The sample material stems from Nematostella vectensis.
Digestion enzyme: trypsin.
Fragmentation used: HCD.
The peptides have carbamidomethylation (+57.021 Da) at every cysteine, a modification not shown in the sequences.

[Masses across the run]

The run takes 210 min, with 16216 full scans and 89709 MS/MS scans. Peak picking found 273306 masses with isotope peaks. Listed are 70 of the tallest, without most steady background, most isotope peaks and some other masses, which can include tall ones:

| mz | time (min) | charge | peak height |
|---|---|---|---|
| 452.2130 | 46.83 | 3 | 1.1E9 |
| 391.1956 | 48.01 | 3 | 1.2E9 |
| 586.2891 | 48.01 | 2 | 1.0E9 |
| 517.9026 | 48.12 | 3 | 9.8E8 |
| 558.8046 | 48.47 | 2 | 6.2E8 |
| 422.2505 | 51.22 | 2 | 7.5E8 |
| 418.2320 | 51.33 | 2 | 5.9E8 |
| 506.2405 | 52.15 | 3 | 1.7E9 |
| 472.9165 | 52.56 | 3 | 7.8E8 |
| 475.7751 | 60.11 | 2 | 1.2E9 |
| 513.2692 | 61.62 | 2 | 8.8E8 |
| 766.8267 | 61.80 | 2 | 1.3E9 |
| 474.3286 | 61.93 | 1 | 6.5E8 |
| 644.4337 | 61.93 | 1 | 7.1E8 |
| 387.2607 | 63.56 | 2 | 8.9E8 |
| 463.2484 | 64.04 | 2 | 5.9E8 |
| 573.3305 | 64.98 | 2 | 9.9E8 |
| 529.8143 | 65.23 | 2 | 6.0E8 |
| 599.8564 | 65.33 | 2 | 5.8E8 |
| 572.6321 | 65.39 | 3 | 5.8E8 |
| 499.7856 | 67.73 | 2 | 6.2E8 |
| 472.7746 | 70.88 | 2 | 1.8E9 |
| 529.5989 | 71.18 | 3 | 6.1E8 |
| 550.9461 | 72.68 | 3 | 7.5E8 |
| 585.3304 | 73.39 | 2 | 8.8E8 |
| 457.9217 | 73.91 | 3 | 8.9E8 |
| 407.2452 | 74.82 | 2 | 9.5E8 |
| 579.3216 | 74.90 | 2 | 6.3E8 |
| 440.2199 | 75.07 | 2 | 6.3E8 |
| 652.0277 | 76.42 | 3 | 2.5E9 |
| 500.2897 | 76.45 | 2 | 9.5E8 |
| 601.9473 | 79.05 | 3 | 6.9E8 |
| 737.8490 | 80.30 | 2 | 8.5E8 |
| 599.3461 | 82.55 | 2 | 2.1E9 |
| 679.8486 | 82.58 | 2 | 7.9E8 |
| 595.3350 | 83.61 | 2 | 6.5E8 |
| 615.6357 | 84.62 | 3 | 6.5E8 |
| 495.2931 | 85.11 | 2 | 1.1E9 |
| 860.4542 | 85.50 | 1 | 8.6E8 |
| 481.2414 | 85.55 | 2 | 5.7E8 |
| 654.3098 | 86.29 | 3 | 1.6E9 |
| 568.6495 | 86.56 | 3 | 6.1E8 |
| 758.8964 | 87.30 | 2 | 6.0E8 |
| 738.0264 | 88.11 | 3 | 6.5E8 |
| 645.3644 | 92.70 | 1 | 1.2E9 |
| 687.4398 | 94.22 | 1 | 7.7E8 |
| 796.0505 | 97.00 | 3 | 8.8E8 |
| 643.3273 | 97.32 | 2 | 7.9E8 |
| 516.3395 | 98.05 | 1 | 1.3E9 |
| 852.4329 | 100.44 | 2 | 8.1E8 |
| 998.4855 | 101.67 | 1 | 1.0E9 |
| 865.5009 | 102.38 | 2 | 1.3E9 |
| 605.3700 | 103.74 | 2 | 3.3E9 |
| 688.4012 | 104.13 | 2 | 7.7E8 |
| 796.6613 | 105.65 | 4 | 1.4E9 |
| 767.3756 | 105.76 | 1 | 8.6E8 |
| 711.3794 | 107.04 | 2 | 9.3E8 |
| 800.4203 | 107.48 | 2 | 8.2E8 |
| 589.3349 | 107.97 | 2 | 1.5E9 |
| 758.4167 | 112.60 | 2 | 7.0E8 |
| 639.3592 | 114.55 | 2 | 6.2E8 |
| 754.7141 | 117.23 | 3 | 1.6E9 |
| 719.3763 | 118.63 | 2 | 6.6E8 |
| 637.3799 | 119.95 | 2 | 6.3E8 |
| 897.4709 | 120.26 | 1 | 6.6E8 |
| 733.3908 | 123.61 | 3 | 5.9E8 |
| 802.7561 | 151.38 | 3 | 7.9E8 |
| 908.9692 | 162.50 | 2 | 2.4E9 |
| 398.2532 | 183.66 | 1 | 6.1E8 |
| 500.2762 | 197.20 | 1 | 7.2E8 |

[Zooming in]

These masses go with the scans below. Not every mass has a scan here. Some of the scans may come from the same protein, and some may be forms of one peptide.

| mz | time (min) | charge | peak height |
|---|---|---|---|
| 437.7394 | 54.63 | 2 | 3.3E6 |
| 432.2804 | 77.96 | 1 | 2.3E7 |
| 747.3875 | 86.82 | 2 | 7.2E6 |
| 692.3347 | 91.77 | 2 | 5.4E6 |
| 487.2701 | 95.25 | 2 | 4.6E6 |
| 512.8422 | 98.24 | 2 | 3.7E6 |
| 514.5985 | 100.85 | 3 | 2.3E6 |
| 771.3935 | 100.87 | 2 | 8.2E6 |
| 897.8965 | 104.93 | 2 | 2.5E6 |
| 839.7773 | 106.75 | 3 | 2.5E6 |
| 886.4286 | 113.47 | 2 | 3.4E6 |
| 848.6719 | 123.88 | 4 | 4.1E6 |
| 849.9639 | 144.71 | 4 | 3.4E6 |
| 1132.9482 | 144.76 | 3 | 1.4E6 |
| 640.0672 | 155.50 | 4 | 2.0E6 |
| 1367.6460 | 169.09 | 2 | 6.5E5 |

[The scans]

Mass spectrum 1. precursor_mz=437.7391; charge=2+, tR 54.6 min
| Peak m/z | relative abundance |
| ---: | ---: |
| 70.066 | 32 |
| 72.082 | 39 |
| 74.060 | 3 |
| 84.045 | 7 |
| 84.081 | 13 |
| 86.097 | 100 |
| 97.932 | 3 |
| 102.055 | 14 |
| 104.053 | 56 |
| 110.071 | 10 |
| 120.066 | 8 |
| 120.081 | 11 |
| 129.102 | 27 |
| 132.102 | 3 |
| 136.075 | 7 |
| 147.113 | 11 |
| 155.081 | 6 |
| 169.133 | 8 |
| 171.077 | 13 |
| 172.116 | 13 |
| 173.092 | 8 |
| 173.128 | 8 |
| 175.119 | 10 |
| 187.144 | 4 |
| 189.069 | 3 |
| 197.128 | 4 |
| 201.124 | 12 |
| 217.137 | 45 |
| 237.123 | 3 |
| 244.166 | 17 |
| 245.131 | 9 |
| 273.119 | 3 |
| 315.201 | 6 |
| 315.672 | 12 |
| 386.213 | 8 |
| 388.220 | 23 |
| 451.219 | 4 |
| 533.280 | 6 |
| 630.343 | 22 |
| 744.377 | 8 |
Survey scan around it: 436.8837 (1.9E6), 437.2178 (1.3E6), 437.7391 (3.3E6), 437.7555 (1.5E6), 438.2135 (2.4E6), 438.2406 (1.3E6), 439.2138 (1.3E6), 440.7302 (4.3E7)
Peptide call: MLTVDAPK (0.95)
Peak annotations:
mz,ion
86.10,imm L/I
104.05,imm M
217.14,a2
72.08,imm V
70.07,imm P
129.10,y1-18
630.34,y6
244.17,y2
84.08,imm K-17
315.67,y6^2
201.12,int TV
147.11,y1
245.13,b2
173.13,int TV-28
315.20,y3
74.06,imm T

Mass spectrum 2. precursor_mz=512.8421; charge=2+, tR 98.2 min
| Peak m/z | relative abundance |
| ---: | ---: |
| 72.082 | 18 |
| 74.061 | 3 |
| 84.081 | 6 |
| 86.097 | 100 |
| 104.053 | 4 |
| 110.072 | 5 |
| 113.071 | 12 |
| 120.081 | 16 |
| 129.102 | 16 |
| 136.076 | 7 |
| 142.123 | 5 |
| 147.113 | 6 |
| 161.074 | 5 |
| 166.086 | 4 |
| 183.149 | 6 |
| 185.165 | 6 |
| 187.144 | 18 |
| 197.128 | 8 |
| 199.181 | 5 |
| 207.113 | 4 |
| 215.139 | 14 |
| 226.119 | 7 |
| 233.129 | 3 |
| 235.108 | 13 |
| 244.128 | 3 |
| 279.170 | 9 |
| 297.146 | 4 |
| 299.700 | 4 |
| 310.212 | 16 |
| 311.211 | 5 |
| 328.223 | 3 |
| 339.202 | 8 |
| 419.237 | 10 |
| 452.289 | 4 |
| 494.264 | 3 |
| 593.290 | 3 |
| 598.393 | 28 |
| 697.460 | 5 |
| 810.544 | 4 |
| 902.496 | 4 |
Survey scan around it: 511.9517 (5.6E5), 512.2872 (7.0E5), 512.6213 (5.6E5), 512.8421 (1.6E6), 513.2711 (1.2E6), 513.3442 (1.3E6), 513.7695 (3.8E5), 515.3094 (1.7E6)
Peptide call: LTLVPGALLK (0.90)
Peak annotations:
mz,ion
86.10,imm L/I
598.39,y6
72.08,imm V
187.14,a2
310.21,b3-18
129.10,y1-18
215.14,b2
197.13,b2-18
339.20,int PGAL
226.12,int PGA
84.08,imm K-17
147.11,y1
697.46,y7
810.54,y8
452.29,int PGALL
299.70,y6^2
74.06,imm T
328.22,b3

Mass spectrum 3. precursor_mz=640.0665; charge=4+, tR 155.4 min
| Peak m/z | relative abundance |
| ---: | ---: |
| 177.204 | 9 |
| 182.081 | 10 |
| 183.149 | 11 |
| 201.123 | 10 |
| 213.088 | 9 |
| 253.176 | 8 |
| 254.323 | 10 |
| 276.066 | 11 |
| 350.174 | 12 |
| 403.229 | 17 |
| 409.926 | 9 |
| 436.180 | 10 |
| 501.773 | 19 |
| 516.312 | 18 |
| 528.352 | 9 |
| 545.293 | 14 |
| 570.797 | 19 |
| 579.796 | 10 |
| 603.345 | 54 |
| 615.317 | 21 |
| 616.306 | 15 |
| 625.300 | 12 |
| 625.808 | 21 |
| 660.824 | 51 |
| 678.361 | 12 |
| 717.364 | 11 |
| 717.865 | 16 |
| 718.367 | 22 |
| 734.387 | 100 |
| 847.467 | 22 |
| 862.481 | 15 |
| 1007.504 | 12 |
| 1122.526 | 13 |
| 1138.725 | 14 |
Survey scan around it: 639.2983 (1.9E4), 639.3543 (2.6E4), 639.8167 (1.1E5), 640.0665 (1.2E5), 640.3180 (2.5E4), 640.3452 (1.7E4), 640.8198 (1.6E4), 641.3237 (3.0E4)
Peptide call: KGSGPHIDPLSCALDCIMSLLDR picked at isotope +2 (0.99)
Peak annotations:
mz,ion
734.39,y6
603.35,y5
660.82,b13^2
847.47,y7
718.37,b14^2 iso2
625.81,b12^2 iso1
501.77,b10^2
516.31,y4
403.23,y3
717.87,b14^2 iso1
616.31,b12-18^2
545.29,b11^2
1122.53,y9
625.30,b12^2
1007.50,y8
276.07,int DC
717.36,b14^2
201.12,int LS
213.09,int DP

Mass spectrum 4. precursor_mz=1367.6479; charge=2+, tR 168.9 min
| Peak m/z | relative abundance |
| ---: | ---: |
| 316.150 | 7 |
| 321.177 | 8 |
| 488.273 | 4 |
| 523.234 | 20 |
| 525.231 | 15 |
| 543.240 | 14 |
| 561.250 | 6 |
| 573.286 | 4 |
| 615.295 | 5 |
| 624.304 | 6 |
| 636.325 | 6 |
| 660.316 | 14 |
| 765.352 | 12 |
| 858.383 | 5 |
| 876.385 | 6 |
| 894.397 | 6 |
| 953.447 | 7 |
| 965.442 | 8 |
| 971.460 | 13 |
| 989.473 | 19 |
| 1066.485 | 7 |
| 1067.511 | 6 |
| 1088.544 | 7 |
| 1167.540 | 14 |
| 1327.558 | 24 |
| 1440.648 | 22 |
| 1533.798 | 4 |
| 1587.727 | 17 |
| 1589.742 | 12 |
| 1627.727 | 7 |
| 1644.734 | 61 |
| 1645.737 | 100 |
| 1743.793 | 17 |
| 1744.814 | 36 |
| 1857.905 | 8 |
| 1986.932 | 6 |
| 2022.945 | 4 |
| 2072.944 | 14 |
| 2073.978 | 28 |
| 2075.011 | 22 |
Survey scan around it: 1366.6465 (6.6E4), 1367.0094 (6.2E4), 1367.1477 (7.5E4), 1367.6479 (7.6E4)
Peptide call: VGSTSEVSELVGFLCTTAEELSDSSK picked at isotope +2 (0.99)
Peak annotations:
mz,ion
1645.74,y15 iso1
1644.73,y15
1327.56,y12
1440.65,y13
523.23,y5
989.47,b10
1743.79,y16
1587.73,y14
660.32,b7
2072.94,y19
1167.54,y11
543.24,b6-18
971.46,b10-18
765.35,y7
321.18,y3
965.44,y9
1088.54,b11
1627.73,y15-17
1066.49,y10
316.15,int SEV
876.39,b9
561.25,b6
636.33,y6
894.40,y8
858.38,b9-18

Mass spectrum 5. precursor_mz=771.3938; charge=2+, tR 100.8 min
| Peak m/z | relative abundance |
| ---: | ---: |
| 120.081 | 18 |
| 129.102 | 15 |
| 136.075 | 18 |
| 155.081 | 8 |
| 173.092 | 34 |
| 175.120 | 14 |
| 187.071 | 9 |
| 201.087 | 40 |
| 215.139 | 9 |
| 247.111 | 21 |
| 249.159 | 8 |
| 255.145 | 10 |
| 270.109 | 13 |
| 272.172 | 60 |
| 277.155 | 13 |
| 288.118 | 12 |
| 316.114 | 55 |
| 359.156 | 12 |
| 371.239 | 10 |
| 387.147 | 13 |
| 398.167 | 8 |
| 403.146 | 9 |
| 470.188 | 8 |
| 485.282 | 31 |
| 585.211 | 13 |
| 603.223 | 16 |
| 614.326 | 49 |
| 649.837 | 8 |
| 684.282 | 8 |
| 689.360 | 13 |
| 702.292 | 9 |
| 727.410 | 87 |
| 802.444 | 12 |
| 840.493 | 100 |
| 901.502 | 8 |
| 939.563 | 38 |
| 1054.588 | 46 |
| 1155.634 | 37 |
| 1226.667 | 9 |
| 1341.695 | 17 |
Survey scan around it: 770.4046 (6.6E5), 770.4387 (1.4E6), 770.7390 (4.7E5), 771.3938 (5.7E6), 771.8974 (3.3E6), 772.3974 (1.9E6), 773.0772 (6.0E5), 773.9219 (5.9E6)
Peptide call: AEDATDVILENVPR (0.99)
Peak annotations:
mz,ion
840.49,y7
727.41,y6
272.17,y2
316.11,b3
614.33,y5
1054.59,y9
201.09,b2
939.56,y8
1155.63,y10
173.09,a2
485.28,y4
1341.70,y12
603.22,b6
175.12,y1
387.15,b4
585.21,b6-18
288.12,a3
359.16,a4
255.15,y2-17
371.24,y3
187.07,int DA
702.29,b7
403.15,int DATD
1226.67,y11
470.19,b5-18
684.28,b7-18

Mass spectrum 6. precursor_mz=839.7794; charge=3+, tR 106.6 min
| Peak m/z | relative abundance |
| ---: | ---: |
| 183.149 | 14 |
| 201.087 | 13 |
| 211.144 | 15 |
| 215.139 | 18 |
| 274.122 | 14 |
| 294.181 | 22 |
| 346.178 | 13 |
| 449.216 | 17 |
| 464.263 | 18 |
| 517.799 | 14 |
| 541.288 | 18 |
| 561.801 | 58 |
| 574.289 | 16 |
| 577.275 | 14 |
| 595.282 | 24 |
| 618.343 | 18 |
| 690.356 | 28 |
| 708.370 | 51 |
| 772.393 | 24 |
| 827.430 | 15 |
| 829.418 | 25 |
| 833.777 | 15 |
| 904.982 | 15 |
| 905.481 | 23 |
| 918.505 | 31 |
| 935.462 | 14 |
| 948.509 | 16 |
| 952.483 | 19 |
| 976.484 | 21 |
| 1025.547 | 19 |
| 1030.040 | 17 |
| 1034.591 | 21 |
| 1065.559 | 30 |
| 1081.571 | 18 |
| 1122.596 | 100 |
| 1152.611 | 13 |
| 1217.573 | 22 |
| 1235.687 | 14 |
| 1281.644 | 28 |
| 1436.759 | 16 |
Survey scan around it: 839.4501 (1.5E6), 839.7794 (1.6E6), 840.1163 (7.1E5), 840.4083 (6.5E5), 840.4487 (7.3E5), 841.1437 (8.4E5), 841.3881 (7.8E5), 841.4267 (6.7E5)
Peptide call: ELSHQLPLYAELPNDKNFLFK picked at isotope +1 (0.90)
Peak annotations:
mz,ion
1122.60,y9
561.80,y9^2
708.37,b6
918.51,b8
690.36,b6-18
1281.64,b11
595.28,b5
905.48,y15^2 iso1
294.18,y2
1025.55,y8
541.29,b9^2
1081.57,b9
618.34,y10^2
215.14,a2
449.22,b4-18
574.29,int PLYAE
904.98,y15^2
211.14,int LP
833.78,precursor-17^3
183.15,int LP-28
577.28,b5-18
1235.69,y10
1152.61,b10
201.09,int AE
346.18,b6-17^2

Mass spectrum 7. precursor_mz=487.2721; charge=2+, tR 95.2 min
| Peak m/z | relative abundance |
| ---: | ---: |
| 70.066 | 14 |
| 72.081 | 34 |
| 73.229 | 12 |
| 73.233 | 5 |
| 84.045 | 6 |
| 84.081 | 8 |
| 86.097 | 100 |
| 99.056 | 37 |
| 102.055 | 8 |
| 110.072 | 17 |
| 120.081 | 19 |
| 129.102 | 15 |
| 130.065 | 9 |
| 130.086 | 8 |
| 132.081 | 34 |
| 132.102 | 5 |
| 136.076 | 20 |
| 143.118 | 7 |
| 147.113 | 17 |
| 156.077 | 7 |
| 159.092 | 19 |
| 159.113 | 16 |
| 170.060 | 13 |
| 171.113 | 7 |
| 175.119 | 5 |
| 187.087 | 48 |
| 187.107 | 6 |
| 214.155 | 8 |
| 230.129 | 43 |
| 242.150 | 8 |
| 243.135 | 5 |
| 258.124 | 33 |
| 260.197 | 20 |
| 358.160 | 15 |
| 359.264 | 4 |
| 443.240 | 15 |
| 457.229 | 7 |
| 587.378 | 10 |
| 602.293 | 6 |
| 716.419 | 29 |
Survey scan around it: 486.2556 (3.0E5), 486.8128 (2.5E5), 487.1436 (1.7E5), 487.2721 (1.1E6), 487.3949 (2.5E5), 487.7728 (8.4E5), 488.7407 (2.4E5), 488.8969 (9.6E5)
Peptide call: AWEDLVLK (0.99)
Peak annotations:
mz,ion
86.10,imm L/I
230.13,a2
72.08,imm V
258.12,b2
716.42,y6
260.20,y2
159.09,imm W
147.11,y1
443.24,y7-17^2
129.10,y1-18
358.16,int EDL
587.38,y5
84.08,imm K-17
102.06,imm E
130.09,y1-17
457.23,int EDLV
84.05,imm E-18
359.26,y3

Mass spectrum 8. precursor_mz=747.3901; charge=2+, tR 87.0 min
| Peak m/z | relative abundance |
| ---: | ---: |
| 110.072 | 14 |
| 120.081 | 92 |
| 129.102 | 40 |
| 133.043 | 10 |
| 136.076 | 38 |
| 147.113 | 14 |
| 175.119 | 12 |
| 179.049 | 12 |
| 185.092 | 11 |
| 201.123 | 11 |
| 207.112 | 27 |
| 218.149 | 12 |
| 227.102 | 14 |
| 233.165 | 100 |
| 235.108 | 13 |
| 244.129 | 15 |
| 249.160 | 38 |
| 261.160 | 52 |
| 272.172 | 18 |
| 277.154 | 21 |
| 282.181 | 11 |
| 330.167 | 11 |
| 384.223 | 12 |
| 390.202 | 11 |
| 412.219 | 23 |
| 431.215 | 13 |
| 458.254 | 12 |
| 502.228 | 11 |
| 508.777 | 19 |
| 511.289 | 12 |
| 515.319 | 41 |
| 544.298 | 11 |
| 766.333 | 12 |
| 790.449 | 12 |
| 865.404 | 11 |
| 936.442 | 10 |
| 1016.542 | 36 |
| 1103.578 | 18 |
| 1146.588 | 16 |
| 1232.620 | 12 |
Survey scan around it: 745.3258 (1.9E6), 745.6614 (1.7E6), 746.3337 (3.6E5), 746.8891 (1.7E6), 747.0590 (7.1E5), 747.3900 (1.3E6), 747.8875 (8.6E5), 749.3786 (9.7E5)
Peptide call: unassigned

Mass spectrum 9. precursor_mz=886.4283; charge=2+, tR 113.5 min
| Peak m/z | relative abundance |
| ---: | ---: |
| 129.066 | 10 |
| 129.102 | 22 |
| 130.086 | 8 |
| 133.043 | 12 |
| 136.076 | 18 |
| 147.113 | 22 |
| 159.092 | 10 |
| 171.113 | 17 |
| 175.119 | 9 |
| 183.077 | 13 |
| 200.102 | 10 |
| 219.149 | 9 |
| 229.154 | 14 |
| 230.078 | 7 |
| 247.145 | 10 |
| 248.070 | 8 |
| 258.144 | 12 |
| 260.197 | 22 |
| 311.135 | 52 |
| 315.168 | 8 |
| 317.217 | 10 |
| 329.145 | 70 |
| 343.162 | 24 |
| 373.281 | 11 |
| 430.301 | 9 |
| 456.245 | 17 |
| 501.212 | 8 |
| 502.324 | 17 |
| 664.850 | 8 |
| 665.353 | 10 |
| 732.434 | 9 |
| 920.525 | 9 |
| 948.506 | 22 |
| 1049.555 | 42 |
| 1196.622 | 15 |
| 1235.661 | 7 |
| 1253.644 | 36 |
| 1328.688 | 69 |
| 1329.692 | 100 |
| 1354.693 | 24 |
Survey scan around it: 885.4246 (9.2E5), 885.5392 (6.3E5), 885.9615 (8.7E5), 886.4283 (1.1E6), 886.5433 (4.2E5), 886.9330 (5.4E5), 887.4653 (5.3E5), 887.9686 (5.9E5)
Peptide call: IGSCTGFTSEMVEILK (0.90)
Peak annotations:
mz,ion
1049.56,y9
1253.64,y11
1354.69,y12
260.20,y2
147.11,y1
129.10,y1-18
948.51,y8
502.32,y4
171.11,b2
1196.62,y10
258.14,b3
133.04,imm C(cam)
373.28,y3
732.43,y6
130.09,y1-17
501.21,b5-18

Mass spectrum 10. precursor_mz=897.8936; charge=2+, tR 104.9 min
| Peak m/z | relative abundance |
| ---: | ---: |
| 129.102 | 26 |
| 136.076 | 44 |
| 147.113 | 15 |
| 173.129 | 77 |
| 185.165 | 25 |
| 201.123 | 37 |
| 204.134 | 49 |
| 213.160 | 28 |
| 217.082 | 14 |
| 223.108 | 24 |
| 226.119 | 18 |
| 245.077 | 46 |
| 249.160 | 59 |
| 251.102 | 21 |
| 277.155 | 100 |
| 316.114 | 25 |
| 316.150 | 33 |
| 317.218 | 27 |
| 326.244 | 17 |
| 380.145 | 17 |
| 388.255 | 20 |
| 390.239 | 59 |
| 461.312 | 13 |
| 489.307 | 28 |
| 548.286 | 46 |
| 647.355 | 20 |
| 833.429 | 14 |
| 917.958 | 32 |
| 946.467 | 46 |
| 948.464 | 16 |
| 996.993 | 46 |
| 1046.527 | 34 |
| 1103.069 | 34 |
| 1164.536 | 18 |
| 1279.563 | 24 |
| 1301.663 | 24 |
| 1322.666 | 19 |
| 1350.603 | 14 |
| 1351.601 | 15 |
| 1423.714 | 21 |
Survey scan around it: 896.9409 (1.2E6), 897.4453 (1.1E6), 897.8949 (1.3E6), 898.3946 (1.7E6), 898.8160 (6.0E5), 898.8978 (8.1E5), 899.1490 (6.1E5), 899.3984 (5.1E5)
Peptide call: SLDEADSEDWVCALGK (0.99)
Peak annotations:
mz,ion
173.13,a2
204.13,y2
548.29,y5
201.12,b2
316.15,b3
317.22,y3
129.10,y1-18
316.11,int DEA
1279.56,y11
388.26,y4
647.36,y6
1164.54,y10
948.46,y8
1351.60,y12 iso1
147.11,y1
1350.60,y12
833.43,y7

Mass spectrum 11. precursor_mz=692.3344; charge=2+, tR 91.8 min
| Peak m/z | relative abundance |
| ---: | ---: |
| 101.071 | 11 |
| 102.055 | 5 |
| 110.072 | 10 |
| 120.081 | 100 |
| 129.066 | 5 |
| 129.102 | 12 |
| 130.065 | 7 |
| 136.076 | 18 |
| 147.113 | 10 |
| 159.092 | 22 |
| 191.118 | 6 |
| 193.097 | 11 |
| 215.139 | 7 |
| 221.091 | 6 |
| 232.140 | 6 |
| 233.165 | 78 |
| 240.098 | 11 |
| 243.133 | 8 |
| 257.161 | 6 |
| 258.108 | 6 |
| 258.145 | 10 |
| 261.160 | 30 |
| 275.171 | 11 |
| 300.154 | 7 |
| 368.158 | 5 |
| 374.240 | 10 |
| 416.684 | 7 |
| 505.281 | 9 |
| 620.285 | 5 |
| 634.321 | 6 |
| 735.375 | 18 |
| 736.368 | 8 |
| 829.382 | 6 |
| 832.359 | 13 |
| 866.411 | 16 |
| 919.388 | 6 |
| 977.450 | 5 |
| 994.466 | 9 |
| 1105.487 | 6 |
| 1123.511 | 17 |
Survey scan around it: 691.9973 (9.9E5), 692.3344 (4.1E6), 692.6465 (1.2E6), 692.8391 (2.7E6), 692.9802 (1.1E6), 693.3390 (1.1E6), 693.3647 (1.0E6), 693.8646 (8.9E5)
Peptide call: FLEQMTEMVQK (0.99)
Peak annotations:
mz,ion
120.08,imm F
233.17,a2
261.16,b2
735.38,y6
1123.51,y9
866.41,y7
129.10,y1-18
101.07,imm Q
275.17,y2
240.10,int EQ-18
147.11,y1
258.15,y2-17
374.24,y3
505.28,y4
994.47,y8
243.13,int LE
215.14,int LE-28
257.16,y2-18
258.11,int EQ
634.32,y5
977.45,y8-17
102.06,imm E

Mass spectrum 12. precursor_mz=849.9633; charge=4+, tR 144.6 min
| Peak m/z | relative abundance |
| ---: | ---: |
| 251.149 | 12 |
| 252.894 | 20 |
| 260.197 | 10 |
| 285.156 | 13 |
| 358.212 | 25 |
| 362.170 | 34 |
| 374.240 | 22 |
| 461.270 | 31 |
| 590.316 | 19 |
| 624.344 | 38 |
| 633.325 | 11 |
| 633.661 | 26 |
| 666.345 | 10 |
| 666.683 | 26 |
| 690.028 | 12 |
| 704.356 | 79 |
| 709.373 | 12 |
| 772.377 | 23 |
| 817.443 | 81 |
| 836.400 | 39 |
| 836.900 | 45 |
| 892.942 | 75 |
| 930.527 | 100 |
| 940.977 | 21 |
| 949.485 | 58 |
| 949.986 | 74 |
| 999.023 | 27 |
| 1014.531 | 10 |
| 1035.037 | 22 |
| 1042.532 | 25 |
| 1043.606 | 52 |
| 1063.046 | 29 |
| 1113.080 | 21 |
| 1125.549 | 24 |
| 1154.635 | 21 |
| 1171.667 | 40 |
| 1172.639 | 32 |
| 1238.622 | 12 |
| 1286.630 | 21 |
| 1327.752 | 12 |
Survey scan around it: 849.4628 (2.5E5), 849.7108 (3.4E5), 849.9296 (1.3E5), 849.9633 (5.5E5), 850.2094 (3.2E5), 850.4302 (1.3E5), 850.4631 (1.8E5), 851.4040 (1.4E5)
Peptide call: HLVNSSGSFLENKEELIVAGVQILLNESNLK picked at isotope +2 (0.99)
Peak annotations:
mz,ion
930.53,y8
817.44,y7
704.36,y6
892.94,b16^2
949.99,b17^2 iso1
949.49,b17^2
1043.61,y9
836.90,b15^2 iso1
1171.67,y10
836.40,b15^2
461.27,y4
1063.05,b20^2
999.02,b18^2
666.68,b18^3 iso1
633.66,b17^3 iso1
1042.53,b10
374.24,y3
1154.64,y10-17
940.98,b17-17^2
590.32,y5
285.16,int GVQ
690.03,b19^3
251.15,b2
1327.75,y12
633.33,b17^3
666.35,b18^3
1014.53,a10
260.20,y2

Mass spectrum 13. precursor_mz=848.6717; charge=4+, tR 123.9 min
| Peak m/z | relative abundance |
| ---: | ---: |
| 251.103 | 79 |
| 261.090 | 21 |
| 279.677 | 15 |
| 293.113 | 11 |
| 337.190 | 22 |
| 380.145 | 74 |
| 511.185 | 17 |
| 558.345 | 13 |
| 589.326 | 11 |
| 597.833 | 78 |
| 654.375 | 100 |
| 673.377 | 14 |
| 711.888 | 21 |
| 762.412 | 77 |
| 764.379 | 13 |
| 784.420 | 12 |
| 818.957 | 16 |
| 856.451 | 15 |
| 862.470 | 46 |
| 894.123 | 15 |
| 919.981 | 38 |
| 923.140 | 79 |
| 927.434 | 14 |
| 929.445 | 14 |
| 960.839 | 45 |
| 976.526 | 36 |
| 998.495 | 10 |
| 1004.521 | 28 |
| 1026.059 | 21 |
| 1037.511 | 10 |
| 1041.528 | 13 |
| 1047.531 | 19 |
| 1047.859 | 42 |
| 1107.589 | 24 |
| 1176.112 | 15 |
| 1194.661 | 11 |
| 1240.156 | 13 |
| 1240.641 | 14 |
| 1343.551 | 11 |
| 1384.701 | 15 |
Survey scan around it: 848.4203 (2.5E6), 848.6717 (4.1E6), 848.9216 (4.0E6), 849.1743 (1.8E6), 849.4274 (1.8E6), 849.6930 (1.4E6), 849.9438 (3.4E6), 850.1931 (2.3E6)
Peptide call: SYEMLSNSGAHYVIDSITDLPPVIDDINRR picked at isotope +1 (0.85); alternatively SYEMLSN[+0.9840]SGAHYVIDSITDLPPVIDDINRR (0.10)
Peak annotations for the first candidate:
mz,ion
654.38,y11^2
251.10,b2
923.14,y25^3
597.83,y10^2
762.41,y13^2
380.15,b3
862.47,y15^2
960.84,y26^3
1047.86,y28^3 iso1
919.98,y16^2
976.53,y17^2
1004.52,y27^3
1107.59,y19^2
337.19,y5^2
1026.06,y18^2
711.89,y12^2
261.09,int EM
1047.53,y28^3
511.19,b4
818.96,y14^2
1176.11,y20^2
894.12,y24^3
279.68,y4^2
673.38,y5
558.35,y4
1240.16,y22^2
784.42,y20^3
589.33,y10-17^2
1194.66,y10
293.11,int YE

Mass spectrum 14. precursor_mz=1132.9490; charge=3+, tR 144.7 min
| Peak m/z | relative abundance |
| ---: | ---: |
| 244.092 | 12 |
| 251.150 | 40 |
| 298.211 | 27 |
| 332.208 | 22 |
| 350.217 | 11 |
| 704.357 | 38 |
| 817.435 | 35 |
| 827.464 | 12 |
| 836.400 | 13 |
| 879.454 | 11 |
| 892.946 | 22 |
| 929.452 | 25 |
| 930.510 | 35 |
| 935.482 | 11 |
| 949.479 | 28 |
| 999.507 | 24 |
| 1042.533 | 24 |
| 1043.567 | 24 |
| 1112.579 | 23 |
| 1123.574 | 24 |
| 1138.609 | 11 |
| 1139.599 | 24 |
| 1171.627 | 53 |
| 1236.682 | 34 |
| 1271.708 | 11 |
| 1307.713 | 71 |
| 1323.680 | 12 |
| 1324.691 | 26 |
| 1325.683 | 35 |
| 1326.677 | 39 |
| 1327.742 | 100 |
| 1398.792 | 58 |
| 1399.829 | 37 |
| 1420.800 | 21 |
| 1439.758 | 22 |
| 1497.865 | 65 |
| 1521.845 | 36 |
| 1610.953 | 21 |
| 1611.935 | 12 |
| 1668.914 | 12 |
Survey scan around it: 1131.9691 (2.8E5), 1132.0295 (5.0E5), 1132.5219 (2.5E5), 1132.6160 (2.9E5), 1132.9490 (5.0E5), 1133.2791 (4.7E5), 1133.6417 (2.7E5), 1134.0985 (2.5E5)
Peptide call: HLVNSSGSFLENKEELIVAGVQILLNESNLK picked at isotope +2 (0.90)
Peak annotations:
mz,ion
1327.74,y12
1497.87,y14
1398.79,y13
251.15,b2
704.36,y6
817.44,y7
930.51,y8
949.48,b17^2
929.45,b9
1042.53,b10
1112.58,b21^2
332.21,b3-18
892.95,b16^2
1610.95,y15
836.40,b15^2
244.09,int EN
350.22,b3

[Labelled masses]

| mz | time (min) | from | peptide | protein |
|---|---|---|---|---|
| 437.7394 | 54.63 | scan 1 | MLTVDAPK | calcium/calmodulin-dependent protein kinase (A7RF52) |
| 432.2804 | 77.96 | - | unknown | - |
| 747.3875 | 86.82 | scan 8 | unknown | - |
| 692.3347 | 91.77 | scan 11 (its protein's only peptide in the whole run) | FLEQMTEMVQK | Pyridoxal-dependent decarboxylase domain-containing protein 1 (A7T539) (rests on one peptide) |
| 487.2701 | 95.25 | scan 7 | AWEDLVLK | Maestro heat-like repeat-containing protein family member 1 (A7RPZ1) |
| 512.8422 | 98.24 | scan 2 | LTLVPGALLK | Phosphonoacetaldehyde hydrolase (A7SCZ3) |
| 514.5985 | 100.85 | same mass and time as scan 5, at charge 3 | AEDATDVILENVPR | Maestro heat-like repeat-containing protein family member 1 (A7RPZ1) |
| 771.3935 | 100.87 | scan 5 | AEDATDVILENVPR | Maestro heat-like repeat-containing protein family member 1 (A7RPZ1) |
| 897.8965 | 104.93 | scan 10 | SLDEADSEDWVCALGK | Maestro heat-like repeat-containing protein family member 1 (A7RPZ1) |
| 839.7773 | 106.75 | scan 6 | ELSHQLPLYAELPNDKNFLFK picked at isotope +1 | Maestro heat-like repeat-containing protein family member 1 (A7RPZ1) |
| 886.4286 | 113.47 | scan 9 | IGSCTGFTSEMVEILK | Phosphonoacetaldehyde hydrolase (A7SCZ3) |
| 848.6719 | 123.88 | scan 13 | SYEMLSNSGAHYVIDSITDLPPVIDDINRR picked at isotope +1 | Phosphonoacetaldehyde hydrolase (A7SCZ3) |
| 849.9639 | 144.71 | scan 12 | HLVNSSGSFLENKEELIVAGVQILLNESNLK picked at isotope +2 | Maestro heat-like repeat-containing protein family member 1 (A7RPZ1) |
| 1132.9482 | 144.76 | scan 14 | HLVNSSGSFLENKEELIVAGVQILLNESNLK picked at isotope +2 | Maestro heat-like repeat-containing protein family member 1 (A7RPZ1) |
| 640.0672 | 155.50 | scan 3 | KGSGPHIDPLSCALDCIMSLLDR picked at isotope +2 | Maestro heat-like repeat-containing protein family member 1 (A7RPZ1) |
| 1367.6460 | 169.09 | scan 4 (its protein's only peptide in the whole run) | VGSTSEVSELVGFLCTTAEELSDSSK picked at isotope +2 | Pyridoxal-dependent decarboxylase domain-containing protein 1 (A7T539) (rests on one peptide) |

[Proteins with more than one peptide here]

- Scans 2, 9 and 13: 3 peptides of Phosphonoacetaldehyde hydrolase (NEMVEDRAFT_v1g244396, A7SCZ3). These scans cover residues 46-55, 188-203 and 299-328 of its 335 residues.
- Scans 3, 5, 6, 7, 10, 12 and 14: 6 peptides of Maestro heat-like repeat-containing protein family member 1 (NEMVEDRAFT_v1g89449, A7RPZ1). These scans cover residues 275-305, 487-494, 499-535, 1073-1086 and 1112-1134 of its 1495 residues.
- Scans 4 and 11: 2 peptides of Pyridoxal-dependent decarboxylase domain-containing protein 1 (NEMVEDRAFT_v1g222446, A7T539). These scans cover residues 218-254 of its 359 residues.